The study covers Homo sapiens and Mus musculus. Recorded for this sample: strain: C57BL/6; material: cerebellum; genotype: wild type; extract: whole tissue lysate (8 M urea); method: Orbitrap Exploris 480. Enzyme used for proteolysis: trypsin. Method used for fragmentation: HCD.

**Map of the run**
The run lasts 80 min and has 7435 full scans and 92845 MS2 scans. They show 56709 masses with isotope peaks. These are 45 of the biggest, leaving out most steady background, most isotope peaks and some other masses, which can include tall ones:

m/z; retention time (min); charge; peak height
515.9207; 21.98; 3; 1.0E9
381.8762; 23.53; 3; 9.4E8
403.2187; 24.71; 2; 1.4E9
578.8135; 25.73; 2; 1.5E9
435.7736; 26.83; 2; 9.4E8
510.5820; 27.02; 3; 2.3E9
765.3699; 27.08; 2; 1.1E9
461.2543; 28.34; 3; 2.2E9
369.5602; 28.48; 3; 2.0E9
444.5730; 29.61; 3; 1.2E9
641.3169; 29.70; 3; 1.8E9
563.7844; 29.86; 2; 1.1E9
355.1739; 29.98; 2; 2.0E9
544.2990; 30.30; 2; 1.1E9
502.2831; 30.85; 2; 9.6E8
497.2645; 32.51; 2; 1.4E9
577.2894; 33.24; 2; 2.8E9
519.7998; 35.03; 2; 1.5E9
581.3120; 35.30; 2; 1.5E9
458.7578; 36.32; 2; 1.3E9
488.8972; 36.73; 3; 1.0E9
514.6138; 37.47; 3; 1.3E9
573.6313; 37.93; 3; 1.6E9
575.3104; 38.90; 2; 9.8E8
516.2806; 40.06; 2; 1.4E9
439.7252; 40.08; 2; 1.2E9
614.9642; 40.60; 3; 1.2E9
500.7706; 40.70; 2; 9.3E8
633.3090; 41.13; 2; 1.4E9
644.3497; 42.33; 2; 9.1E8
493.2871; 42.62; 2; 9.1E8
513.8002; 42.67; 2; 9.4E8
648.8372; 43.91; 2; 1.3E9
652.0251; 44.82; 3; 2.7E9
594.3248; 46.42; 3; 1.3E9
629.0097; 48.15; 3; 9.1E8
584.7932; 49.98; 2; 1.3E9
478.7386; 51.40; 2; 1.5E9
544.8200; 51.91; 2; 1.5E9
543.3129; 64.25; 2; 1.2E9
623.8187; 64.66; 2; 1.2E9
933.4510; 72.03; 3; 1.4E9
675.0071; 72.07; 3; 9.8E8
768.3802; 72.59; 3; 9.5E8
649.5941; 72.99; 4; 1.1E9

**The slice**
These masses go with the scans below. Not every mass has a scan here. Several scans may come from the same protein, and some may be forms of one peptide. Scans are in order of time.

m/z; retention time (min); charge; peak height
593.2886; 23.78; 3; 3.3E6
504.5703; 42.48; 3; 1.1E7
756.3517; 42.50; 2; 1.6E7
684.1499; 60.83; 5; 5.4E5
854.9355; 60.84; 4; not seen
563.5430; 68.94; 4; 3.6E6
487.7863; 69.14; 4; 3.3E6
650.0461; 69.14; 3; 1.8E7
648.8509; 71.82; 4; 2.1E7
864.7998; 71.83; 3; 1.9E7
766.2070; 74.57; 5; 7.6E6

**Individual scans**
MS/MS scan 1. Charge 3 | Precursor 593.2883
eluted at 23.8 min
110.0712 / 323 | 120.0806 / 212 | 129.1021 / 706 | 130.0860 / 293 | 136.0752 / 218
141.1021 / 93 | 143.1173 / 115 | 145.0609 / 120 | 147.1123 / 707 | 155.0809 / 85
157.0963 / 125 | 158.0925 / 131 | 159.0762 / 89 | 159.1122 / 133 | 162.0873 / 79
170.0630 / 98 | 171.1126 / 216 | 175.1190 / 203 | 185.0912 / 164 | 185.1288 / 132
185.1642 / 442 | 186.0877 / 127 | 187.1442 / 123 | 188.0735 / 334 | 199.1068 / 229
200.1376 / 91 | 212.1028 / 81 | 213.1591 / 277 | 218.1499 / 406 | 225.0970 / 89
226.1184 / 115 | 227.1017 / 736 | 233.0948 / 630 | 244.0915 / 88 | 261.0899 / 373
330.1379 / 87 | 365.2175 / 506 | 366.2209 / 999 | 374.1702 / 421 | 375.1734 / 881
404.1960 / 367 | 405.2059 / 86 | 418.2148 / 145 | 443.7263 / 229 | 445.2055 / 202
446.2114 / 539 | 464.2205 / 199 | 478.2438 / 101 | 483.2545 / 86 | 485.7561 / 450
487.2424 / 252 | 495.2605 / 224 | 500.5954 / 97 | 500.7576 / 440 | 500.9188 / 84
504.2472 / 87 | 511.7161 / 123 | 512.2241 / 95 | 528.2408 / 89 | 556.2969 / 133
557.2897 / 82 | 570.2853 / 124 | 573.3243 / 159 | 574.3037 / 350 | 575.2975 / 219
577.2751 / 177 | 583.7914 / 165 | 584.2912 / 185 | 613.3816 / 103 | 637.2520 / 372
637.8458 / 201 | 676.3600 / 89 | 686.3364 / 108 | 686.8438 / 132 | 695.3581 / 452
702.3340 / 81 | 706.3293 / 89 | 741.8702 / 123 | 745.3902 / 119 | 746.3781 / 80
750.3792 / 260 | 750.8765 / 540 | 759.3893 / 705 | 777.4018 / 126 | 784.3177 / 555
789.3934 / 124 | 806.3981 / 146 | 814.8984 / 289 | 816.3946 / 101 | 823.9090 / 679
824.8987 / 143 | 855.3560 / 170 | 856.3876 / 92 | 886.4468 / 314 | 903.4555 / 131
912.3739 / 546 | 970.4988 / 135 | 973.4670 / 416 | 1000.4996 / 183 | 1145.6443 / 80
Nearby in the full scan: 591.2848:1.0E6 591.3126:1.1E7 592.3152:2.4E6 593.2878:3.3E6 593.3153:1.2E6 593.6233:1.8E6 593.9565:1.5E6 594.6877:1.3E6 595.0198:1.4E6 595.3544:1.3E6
Peak identities:
- 110.0712: imm. H
- 129.1021: y1-H2O
- 130.0860: y1-NH3
- 136.0752: imm. Y
- 147.1123: y1
- 200.1376: y2-H2O
- 218.1499: y2
- 233.0948: a2
- 261.0899: b2
- 573.3243: y10(2+)
- 637.8458: y11(2+)
- 686.8438: y12-NH3(2+)
- 695.3581: y12(2+)
- 750.3792: y13-H2O(2+)
- 750.8765: y13-NH3(2+)
- 759.3893: y13(2+)
- 814.8984: y14-H2O(2+)
- 823.9090: y14(2+)
- 1145.6443: y10
Sequence: MEQDEYALRSHSLAK
Confidence: 0.99
Close rivals: none in contention

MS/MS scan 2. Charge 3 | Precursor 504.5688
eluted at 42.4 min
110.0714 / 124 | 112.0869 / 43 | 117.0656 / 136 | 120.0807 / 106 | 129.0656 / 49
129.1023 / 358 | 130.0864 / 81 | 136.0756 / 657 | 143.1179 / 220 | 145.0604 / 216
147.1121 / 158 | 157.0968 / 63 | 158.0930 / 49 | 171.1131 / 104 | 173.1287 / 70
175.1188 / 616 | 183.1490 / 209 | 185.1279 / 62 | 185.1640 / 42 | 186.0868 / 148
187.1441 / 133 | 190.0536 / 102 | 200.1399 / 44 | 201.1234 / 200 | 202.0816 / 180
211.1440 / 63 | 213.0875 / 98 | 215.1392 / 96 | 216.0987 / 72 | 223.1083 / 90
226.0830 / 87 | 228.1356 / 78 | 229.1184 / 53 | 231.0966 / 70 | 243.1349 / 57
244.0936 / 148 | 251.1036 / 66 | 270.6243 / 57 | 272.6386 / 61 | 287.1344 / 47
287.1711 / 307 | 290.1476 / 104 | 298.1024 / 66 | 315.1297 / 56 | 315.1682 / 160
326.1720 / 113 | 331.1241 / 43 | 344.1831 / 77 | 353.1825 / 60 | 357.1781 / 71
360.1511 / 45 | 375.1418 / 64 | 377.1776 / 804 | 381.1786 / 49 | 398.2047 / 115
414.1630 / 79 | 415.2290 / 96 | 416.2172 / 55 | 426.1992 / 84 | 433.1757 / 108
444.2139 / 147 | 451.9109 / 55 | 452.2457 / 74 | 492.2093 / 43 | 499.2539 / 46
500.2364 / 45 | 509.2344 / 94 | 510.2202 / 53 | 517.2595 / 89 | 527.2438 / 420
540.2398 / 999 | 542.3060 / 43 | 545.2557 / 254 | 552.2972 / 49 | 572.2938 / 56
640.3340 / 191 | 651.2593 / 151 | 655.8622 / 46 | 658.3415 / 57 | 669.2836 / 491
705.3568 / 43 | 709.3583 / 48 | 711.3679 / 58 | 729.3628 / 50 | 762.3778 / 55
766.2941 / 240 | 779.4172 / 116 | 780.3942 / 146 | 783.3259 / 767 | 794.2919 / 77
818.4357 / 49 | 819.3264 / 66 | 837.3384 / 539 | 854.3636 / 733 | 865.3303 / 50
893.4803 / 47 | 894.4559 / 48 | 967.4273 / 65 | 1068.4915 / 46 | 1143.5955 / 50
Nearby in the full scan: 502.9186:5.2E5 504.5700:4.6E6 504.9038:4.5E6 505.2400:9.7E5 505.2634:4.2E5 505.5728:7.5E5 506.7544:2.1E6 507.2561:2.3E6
Peak identities:
- 112.0869: imm. R-NH3
- 117.0656: a2
- 136.0756: imm. Y
- 143.1179: int(GI-CO)
- 145.0604: b2
- 158.0930: y1-NH3
- 171.1131: int(GI)
- 175.1188: y1
- 185.1279: int(IA)
- 186.0868: int(AN)
- 187.1441: int(TI-CO)
- 202.0816: b3
- 213.0875: int(ET-H2O)
- 215.1392: int(TI)
- 216.0987: int(NE-CO)
- 223.1083: int(YS-CO)
- 226.0830: int(NE-H2O)
- 228.1356: int(GGI)
- 231.0966: int(ET)
- 243.1349: int(IE)
- 244.0936: int(NE)
- 251.1036: int(YS)
- 270.6243: y4(2+)
- 287.1711: a4
- 290.1476: y2
- 315.1297: int(ANE)
- 315.1682: b4
- 326.1720: int(IET-H2O)
- 344.1831: int(IET)
- 357.1781: int(GGIE)
- 360.1511: y3-NH3
- 377.1776: y3
- 426.1992: b5-H2O
- 444.2139: b5
- 517.2595: a6
- 527.2438: b6-H2O
- 540.2398: y4
- 545.2557: b6
- 640.3340: b7-H2O
- 658.3415: b7
- 669.2836: y5
- 711.3679: b8-H2O
- 766.2941: y6-NH3
- 783.3259: y6
- 837.3384: y7-NH3
- 854.3636: y7
- 1068.4915: y9
Sequence: SGGIETIANEYSDR
Confidence: 0.99
Close rivals: none in contention

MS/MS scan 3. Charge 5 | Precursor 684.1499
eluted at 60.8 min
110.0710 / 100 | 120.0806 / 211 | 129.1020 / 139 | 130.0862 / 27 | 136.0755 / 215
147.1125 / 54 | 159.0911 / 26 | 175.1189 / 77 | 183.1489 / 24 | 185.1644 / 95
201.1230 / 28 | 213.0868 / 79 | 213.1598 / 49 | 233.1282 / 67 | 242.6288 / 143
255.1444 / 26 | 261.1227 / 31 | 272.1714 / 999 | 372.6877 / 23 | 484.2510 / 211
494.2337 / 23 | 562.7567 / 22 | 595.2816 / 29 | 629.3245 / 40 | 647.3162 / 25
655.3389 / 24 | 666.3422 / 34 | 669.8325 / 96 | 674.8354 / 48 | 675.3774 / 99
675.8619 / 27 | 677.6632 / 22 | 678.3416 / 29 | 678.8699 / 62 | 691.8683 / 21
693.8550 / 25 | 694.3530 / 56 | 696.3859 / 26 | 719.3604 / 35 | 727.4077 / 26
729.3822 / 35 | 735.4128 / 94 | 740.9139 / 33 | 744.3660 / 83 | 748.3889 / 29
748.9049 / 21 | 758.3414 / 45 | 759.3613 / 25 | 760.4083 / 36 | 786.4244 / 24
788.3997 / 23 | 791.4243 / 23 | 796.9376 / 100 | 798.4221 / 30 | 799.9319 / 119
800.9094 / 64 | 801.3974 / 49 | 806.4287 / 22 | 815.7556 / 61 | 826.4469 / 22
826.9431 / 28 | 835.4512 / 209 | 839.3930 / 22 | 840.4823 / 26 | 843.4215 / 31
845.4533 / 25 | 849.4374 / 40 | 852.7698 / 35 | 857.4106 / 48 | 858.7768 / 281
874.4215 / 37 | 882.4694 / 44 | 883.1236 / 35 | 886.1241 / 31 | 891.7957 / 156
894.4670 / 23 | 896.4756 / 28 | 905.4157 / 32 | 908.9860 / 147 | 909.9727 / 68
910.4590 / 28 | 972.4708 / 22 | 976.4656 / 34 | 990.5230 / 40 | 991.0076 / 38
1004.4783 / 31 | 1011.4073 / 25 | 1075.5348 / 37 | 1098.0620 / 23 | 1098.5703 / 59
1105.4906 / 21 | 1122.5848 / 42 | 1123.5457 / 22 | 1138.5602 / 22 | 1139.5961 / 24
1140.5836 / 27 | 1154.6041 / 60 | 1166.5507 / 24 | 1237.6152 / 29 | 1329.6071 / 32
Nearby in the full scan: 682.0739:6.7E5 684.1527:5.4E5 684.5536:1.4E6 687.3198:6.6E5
Peak identities:
- 110.0710: imm. H
- 120.0806: imm. F
- 136.0755: imm. Y
- 175.1189: y1
- 185.1644: a2
- 213.0868: int(PD)
- 213.1598: b2
- 233.1282: int(PY-CO)
- 242.6288: y4(2+)
- 255.1444: y2-NH3
- 261.1227: int(PY)
- 272.1714: y2
- 372.6877: y6(2+)
- 484.2510: y4
- 494.2337: int(NLHE)
- 647.3162: y5
- 678.8699: b11(2+)
- 719.3604: y12(2+)
- 735.4128: b12(2+)
- 744.3660: y6
- 791.4243: b13-NH3(2+)
- 799.9319: b13(2+)
- 815.7556: b20(3+)
- 826.4469: b14-H2O(2+)
- 826.9431: b14-NH3(2+)
- 835.4512: b14(2+)
- 858.7768: b21(3+)
- 874.4215: y14(2+)
- 891.7957: b22(3+)
- 908.9860: b15(2+)
- 972.4708: y8
- 990.5230: b16(2+)
- 1098.0620: b18(2+)
- 1154.6041: b19(2+)
Sequence: VITFHKKEPFELEAFYTNLHEVPYPDPR
Confidence: 0.99
Close rivals: none in contention

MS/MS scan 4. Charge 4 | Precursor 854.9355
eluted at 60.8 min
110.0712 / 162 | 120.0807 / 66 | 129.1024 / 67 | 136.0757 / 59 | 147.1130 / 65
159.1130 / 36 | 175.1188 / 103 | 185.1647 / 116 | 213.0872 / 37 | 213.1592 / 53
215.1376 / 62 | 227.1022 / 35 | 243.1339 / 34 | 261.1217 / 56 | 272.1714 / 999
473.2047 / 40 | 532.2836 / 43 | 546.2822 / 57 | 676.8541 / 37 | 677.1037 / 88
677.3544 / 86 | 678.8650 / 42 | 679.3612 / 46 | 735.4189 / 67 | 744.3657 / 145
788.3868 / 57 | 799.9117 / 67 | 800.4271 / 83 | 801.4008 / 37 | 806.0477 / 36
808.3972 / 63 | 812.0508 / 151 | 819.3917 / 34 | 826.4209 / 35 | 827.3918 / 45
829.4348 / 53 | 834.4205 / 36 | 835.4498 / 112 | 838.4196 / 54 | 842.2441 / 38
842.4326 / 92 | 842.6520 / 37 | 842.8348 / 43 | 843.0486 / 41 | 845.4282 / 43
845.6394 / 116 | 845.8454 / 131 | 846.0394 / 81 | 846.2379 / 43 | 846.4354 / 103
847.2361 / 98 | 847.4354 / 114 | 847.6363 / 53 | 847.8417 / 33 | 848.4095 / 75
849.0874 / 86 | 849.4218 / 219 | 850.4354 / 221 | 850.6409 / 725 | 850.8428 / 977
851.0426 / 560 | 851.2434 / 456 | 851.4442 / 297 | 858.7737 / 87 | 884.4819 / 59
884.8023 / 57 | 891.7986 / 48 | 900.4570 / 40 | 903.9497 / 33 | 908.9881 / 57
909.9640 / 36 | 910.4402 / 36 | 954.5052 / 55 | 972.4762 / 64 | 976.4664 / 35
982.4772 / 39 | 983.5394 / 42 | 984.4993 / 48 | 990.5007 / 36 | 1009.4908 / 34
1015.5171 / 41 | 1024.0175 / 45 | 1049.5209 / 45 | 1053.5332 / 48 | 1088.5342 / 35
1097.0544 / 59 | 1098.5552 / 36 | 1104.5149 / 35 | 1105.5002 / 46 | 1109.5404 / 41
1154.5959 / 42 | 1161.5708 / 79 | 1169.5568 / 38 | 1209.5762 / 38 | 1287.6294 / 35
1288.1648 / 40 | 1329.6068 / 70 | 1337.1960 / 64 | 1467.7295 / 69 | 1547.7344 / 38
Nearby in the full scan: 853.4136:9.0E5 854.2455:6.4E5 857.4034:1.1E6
The same neutral mass as scan 3, at another charge and at about the same time. The peaks in common include that scan's b16(2+), b19(2+), b21(3+), b22(3+), y1, y2, y6 and y8.
Peak identities:
- 110.0712: imm. H
- 120.0807: imm. F
- 136.0757: imm. Y
- 175.1188: y1
- 185.1647: a2
- 213.1592: b2
- 272.1714: y2
- 473.2047: int(PYPD)
- 678.8650: b11(2+)
- 679.3612: b11(2+) iso1
- 735.4189: b12(2+)
- 744.3657: y6
- 812.0508: y20(3+)
- 826.4209: y7-NH3
- 835.4498: b14(2+)
- 850.4354: p-H2O(4+)
- 858.7737: b21(3+)
- 891.7986: b22(3+)
- 900.4570: b15-NH3(2+)
- 908.9881: b15(2+)
- 972.4762: y8
- 990.5007: b16(2+)
- 1109.5404: y9
- 1154.5959: b19(2+)
- 1287.6294: b21(2+)
- 1337.1960: b22(2+)
Sequence: VITFHKKEPFELEAFYTNLHEVPYPDPR
Confidence: 0.90
Close rivals: none in contention

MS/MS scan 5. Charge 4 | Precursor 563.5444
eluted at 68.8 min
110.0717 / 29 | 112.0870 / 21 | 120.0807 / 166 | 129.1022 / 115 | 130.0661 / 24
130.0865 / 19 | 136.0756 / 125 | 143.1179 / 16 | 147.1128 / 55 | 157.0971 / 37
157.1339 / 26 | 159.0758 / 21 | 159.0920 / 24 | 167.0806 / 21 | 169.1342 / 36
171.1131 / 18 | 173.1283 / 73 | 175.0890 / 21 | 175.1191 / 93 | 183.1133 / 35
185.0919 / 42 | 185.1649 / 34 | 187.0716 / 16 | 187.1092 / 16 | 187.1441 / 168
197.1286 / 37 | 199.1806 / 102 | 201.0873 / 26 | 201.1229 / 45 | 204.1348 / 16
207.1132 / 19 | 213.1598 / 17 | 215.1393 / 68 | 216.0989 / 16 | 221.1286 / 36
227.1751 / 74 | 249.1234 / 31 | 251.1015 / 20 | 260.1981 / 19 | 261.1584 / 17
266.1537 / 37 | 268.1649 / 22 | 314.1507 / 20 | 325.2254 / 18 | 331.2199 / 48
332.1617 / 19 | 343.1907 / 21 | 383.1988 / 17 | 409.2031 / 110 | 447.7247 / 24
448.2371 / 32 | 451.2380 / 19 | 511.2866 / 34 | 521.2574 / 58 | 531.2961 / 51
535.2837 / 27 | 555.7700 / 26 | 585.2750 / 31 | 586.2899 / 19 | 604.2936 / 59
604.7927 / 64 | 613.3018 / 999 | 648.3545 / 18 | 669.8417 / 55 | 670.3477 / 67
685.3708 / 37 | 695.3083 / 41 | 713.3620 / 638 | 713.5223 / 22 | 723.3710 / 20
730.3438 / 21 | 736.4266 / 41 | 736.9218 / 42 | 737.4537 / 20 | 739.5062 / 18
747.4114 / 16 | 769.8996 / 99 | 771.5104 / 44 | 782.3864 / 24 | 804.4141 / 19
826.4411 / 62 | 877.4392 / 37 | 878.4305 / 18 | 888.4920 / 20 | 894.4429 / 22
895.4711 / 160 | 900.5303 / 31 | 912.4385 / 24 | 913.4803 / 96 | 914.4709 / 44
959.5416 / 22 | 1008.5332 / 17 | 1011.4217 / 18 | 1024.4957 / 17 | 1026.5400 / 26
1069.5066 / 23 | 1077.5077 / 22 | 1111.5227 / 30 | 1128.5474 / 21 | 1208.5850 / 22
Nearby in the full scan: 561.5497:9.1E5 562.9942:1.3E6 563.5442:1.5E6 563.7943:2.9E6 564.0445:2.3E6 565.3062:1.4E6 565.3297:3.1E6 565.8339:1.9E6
Peak identities:
- 112.0870: imm. R-NH3
- 120.0807: imm. F
- 143.1179: int(VA-CO)
- 157.0971: int(PS-CO)
- 159.0758: int(AD-CO)
- 167.0806: int(PS-H2O)
- 169.1342: int(PV-CO)
- 171.1131: int(VA)
- 173.1283: int(IS-CO)
- 175.1191: y1
- 183.1133: int(IS-H2O)
- 185.0919: int(PS)
- 185.1649: int(VI-CO)
- 187.0716: int(AD)
- 197.1286: int(PV)
- 201.0873: int(AE)
- 201.1229: int(IS)
- 213.1598: int(VI)
- 221.1286: int(FT-CO)
- 249.1234: int(FT)
- 266.1537: y4(2+)
- 268.1649: int(PVA)
- 314.1507: int(PSF-H2O)
- 325.2254: b3
- 331.2199: y2
- 332.1617: int(PSF)
- 409.2031: y10(3+)
- 447.7247: y7(2+)
- 448.2371: b9-H2O(2+)
- 511.2866: b5
- 521.2574: y8(2+)
- 531.2961: y4
- 555.7700: y9-H2O(2+)
- 604.2936: y10-H2O(2+)
- 604.7927: y10-NH3(2+)
- 613.3018: y10(2+)
- 669.8417: y11(2+)
- 670.3477: y11(2+) iso1
- 685.3708: a7
- 713.3620: b7
- 730.3438: y6-NH3
- 769.8996: y13(2+)
- 826.4411: b8
- 894.4429: y7
- 895.4711: b9-H2O
- 913.4803: b9
- 1024.4957: y8-NH3
- 1111.5227: y9-NH3
- 1128.5474: y9
Sequence: KPVADCVISIPSFFTDAERR
Confidence: 0.99
Close rivals: none in contention

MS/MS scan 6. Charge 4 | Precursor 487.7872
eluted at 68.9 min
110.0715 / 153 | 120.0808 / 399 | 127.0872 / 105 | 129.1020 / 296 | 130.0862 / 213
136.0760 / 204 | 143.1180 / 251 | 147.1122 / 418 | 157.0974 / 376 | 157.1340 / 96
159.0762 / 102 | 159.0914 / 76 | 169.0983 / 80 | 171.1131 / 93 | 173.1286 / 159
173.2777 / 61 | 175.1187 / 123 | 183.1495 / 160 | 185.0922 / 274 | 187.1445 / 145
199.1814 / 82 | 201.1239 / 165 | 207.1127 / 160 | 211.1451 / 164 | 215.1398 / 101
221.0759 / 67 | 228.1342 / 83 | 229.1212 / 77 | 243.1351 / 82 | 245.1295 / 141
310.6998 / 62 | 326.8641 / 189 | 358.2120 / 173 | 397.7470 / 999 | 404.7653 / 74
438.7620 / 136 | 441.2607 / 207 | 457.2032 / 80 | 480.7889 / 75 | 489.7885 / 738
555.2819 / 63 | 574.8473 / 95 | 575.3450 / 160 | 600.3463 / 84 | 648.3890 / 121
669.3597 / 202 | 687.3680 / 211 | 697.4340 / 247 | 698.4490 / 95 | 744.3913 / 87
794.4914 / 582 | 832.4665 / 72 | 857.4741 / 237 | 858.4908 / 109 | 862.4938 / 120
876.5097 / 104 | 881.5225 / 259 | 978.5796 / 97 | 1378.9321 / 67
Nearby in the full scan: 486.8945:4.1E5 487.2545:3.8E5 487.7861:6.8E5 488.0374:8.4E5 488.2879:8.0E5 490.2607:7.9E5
Peak identities:
- 120.0808: imm. F
- 129.1020: y1-H2O
- 130.0862: y1-NH3
- 143.1180: int(LG-CO)
- 147.1122: y1
- 157.0974: int(PS-CO)
- 171.1131: int(LG)
- 173.1286: int(SL-CO)
- 183.1495: a2
- 185.0922: int(PS)
- 201.1239: int(SL)
- 211.1451: b2
- 215.1398: int(LE-CO)
- 243.1351: int(LE)
- 245.1295: int(PF)
- 326.8641: y9(3+)
- 358.2120: b3
- 397.7470: y7(2+)
- 441.2607: y8(2+)
- 480.7889: y9-H2O(2+)
- 489.7885: y9(2+)
- 574.8473: y11(2+)
- 600.3463: b5
- 669.3597: b6-H2O
- 687.3680: b6
- 697.4340: y6
- 794.4914: y7
- 857.4741: b8
- 881.5225: y8
- 978.5796: y9
Sequence: IPFLESLGLPSPPRTPVK
Confidence: 0.98
Close rivals: none in contention

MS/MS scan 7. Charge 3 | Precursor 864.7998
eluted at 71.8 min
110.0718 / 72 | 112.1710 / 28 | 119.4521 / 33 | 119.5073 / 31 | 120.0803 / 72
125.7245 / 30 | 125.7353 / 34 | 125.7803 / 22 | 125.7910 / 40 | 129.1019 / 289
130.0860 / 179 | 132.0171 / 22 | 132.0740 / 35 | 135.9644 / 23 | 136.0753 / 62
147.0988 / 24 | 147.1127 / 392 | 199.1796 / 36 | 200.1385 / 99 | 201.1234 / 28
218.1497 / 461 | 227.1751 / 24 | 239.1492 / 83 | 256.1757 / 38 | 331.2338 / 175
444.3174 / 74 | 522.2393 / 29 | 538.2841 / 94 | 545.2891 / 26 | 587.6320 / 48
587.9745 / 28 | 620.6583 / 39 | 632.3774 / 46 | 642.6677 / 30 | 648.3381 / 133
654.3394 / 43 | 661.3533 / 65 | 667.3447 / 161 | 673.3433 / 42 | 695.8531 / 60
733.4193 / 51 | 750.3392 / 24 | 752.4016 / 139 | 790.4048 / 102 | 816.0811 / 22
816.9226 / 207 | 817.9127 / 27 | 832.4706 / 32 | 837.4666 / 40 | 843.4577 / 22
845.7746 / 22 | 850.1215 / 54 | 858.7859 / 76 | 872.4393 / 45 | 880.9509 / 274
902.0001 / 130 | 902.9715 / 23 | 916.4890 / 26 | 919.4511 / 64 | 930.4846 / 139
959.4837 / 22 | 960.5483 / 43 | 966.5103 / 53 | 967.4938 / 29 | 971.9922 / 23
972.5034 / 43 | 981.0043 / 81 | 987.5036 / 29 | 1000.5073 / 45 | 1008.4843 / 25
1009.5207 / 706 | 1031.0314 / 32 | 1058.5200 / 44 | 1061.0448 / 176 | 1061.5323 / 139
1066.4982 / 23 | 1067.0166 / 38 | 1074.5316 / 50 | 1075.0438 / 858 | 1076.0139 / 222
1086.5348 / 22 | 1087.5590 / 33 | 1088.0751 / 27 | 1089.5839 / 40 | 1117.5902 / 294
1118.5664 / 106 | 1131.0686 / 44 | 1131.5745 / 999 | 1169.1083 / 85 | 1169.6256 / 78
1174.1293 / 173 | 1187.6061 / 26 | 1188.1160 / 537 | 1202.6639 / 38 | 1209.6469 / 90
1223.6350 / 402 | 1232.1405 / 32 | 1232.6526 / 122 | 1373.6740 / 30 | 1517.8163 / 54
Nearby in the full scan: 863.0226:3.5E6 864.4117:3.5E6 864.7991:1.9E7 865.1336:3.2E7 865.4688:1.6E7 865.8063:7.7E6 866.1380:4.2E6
Peak identities:
- 120.0803: b2-NH3(2+)
- 129.1019: y1-H2O
- 130.0860: y1-NH3
- 136.0753: imm. Y
- 147.1127: y1
- 199.1796: int(LL-CO)
- 200.1385: y2-H2O
- 201.1234: y2-NH3
- 218.1497: y2
- 227.1751: int(LL)
- 239.1492: b2-NH3
- 256.1757: b2
- 331.2338: y3
- 444.3174: y4
- 538.2841: b8(2+)
- 632.3774: y6
- 695.8531: b11(2+)
- 733.4193: y7
- 752.4016: b12(2+)
- 790.4048: b6
- 816.9226: b13(2+)
- 837.4666: y15(2+)
- 858.7859: p-H2O(3+)
- 872.4393: b14-NH3(2+)
- 880.9509: b14(2+)
- 902.0001: y16(2+)
- 919.4511: b7
- 930.4846: b15(2+)
- 960.5483: y9
- 966.5103: y17(2+)
- 971.9922: b16-H2O(2+)
- 972.5034: b16-NH3(2+)
- 981.0043: b16(2+)
- 1000.5073: b17-H2O(2+)
- 1009.5207: b17(2+)
- 1031.0314: y18(2+)
- 1058.5200: b8-NH3
- 1075.0438: b18(2+)
- 1087.5590: y19(2+)
- 1089.5839: y10
- 1131.5745: b19(2+)
- 1169.1083: y20(2+)
- 1188.1160: b20(2+)
- 1202.6639: y11
- 1223.6350: b21(2+)
- 1373.6740: b11-NH3
- 1517.8163: y14
Sequence: VRYLEEERPFAIEQVTGMLLAK
Confidence: 0.99
Close rivals: none in contention

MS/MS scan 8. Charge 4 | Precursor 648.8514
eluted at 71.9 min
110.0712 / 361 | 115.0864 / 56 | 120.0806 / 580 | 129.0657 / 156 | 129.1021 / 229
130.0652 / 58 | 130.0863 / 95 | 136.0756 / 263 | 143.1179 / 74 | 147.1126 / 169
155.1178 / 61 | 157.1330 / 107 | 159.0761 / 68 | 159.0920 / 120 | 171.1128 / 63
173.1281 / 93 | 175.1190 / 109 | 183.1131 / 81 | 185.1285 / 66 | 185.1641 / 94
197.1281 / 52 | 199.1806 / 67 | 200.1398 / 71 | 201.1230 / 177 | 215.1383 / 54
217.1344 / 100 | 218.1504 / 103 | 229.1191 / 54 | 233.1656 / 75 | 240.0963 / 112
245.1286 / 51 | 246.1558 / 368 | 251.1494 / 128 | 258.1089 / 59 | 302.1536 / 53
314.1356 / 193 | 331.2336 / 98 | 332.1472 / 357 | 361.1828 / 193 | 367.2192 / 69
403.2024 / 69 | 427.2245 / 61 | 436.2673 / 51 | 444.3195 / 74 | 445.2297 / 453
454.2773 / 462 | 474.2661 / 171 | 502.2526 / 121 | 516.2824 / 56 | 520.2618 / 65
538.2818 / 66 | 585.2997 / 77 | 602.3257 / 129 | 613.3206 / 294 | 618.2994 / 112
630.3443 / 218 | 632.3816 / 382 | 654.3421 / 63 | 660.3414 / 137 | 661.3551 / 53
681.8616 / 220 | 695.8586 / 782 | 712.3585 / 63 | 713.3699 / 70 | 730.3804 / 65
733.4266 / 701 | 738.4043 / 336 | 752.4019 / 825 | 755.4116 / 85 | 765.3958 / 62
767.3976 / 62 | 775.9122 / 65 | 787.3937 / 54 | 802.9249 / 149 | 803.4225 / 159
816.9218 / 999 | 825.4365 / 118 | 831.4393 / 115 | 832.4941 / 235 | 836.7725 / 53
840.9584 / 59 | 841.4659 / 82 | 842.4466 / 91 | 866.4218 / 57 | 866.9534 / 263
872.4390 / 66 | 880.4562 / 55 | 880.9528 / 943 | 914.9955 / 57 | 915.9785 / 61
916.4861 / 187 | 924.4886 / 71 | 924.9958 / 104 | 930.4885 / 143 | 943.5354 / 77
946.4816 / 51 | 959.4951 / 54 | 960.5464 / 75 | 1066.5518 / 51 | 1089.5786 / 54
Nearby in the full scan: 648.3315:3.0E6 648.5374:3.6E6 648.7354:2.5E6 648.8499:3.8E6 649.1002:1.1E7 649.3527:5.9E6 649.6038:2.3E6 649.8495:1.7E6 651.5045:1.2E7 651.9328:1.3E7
Same neutral mass as scan 7, in a different charge state and at about the same time. Shared peaks include scan 7's b15(2+), y1, y2, y3, y4, y6, y7 and y9.
Peak identities:
- 120.0806: b2-NH3(2+)
- 129.1021: y1-H2O
- 130.0863: y1-NH3
- 136.0756: imm. Y
- 147.1126: y1
- 157.1330: int(AI-CO)
- 159.0761: int(TG)
- 185.1285: int(AI)
- 200.1398: y2-H2O
- 201.1230: y2-NH3
- 217.1344: int(PF-CO)
- 218.1504: y2
- 240.0963: int(EQ-H2O)
- 245.1286: int(PF)
- 258.1089: int(EQ)
- 302.1536: int(GML)
- 331.2336: y3
- 367.2192: y7(2+)
- 403.2024: int(TGML)
- 444.3195: y4
- 538.2818: b8(2+)
- 632.3816: y6
- 654.3421: b16(3+)
- 660.3414: b10(2+)
- 695.8586: b11(2+)
- 733.4266: y7
- 752.4019: b12(2+)
- 816.9218: b13(2+)
- 832.4941: y8
- 872.4390: b14-NH3(2+)
- 880.9528: b14(2+)
- 930.4885: b15(2+)
- 943.5354: y9-NH3
- 960.5464: y9
Sequence: VRYLEEERPFAIEQVTGMLLAK
Confidence: 0.99
Close rivals: none in contention

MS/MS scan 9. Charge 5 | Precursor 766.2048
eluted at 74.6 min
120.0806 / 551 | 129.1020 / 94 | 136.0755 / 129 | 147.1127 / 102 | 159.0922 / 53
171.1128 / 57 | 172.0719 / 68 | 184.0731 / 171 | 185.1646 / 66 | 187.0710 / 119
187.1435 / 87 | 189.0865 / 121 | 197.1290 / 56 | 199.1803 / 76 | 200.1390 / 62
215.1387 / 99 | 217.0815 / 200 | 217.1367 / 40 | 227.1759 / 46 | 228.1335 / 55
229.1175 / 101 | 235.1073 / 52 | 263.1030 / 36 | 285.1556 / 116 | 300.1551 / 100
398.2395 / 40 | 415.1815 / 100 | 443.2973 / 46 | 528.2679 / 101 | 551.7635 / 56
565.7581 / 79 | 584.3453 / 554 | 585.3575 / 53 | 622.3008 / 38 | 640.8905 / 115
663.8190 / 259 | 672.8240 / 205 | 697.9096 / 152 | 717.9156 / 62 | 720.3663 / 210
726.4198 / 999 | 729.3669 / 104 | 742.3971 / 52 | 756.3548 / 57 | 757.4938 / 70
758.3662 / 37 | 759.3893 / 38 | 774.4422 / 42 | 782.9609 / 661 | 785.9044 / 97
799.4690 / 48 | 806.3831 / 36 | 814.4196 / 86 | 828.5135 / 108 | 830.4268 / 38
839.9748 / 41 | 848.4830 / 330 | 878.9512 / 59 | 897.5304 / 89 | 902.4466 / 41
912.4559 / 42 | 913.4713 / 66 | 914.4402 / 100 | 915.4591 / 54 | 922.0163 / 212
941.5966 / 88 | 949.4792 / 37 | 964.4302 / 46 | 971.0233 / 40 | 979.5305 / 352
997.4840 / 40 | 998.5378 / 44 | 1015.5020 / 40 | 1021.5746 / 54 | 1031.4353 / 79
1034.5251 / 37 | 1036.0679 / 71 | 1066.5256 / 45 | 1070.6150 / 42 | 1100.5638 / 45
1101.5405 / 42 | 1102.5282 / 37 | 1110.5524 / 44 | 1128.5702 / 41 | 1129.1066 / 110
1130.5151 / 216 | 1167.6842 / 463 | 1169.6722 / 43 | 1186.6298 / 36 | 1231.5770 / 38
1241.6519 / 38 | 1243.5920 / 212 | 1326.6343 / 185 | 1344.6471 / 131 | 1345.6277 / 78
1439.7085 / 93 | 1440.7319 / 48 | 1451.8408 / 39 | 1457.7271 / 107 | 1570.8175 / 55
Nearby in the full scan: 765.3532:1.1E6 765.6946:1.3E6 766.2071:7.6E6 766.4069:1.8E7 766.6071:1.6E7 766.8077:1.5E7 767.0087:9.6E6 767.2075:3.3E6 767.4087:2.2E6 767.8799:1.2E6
Peak identities:
- 120.0806: imm. F
- 129.1020: y1-H2O
- 136.0755: imm. Y
- 147.1127: y1
- 171.1128: int(LG)
- 172.0719: int(GN)
- 187.0710: int(GE)
- 187.1435: int(IT-CO)
- 189.0865: a2
- 197.1290: int(IT-H2O)
- 199.1803: int(IL-CO)
- 200.1390: int(AK)
- 215.1387: int(IT)
- 217.0815: b2
- 227.1759: int(IL)
- 228.1335: int(LN)
- 229.1175: int(EV)
- 235.1073: int(AY)
- 263.1030: int(DF)
- 285.1556: int(LGN)
- 300.1551: int(LGE)
- 398.2395: int(LGNL)
- 415.1815: int(GEID)
- 443.2973: y4
- 565.7581: b10(2+)
- 584.3453: y11(2+)
- 622.3008: b11(2+)
- 640.8905: y12(2+)
- 663.8190: b12-H2O(2+)
- 672.8240: b12(2+)
- 697.9096: y13(2+)
- 717.9156: y14-NH3(2+)
- 720.3663: b13-H2O(2+)
- 726.4198: y14(2+)
- 729.3669: b13(2+)
- 774.4422: y15-NH3(2+)
- 782.9609: y15(2+)
- 785.9044: b14(2+)
- 814.4196: b15(2+)
- 828.5135: y8
- 839.9748: y16-NH3(2+)
- 848.4830: y16(2+)
- 878.9512: b16(2+)
- 922.0163: y17(2+)
- 941.5966: y9
- 971.0233: y18-NH3(2+)
- 979.5305: y18(2+)
- 1031.4353: b9
- 1036.0679: y19(2+)
- 1066.5256: b19(2+)
- 1129.1066: y21(2+)
- 1130.5151: b10
- 1167.6842: y11
- 1243.5920: b11
- 1326.6343: b12-H2O
- 1344.6471: b12
- 1439.7085: b13-H2O
- 1451.8408: y14
- 1457.7271: b13
- 1570.8175: b14
Sequence: SELNAYSHEVITILGEIDFMLGNLPELASARPAKK
Confidence: 0.99
Close rivals: none in contention

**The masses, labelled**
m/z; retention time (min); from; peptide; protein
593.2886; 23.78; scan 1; MEQDEYALRSHSLAK; Hadhb
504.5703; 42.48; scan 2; SGGIETIANEYSDR; Hspa4l
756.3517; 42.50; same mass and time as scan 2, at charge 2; SGGIETIANEYSDR; Hspa4l
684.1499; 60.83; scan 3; VITFHKKEPFELEAFYTNLHEVPYPDPR; Hspa4l
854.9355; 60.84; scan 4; VITFHKKEPFELEAFYTNLHEVPYPDPR; Hspa4l
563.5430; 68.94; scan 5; KPVADCVISIPSFFTDAERR; Hspa4l
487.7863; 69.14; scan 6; IPFLESLGLPSPPRTPVK; Slc4a4
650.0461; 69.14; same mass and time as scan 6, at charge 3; IPFLESLGLPSPPRTPVK; Slc4a4
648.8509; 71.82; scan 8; VRYLEEERPFAIEQVTGMLLAK; Hspa4l
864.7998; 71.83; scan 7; VRYLEEERPFAIEQVTGMLLAK; Hspa4l
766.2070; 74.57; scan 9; SELNAYSHEVITILGEIDFMLGNLPELASARPAKK; Aldh3a2

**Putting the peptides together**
- Scans 2, 3, 4, 5, 7 and 8: 4 peptides of Heat shock 70 kDa protein 4L (Hspa4l, P48722). These scans cover residues 20-33, 103-124, 135-154 and 431-458 of its 838 residues.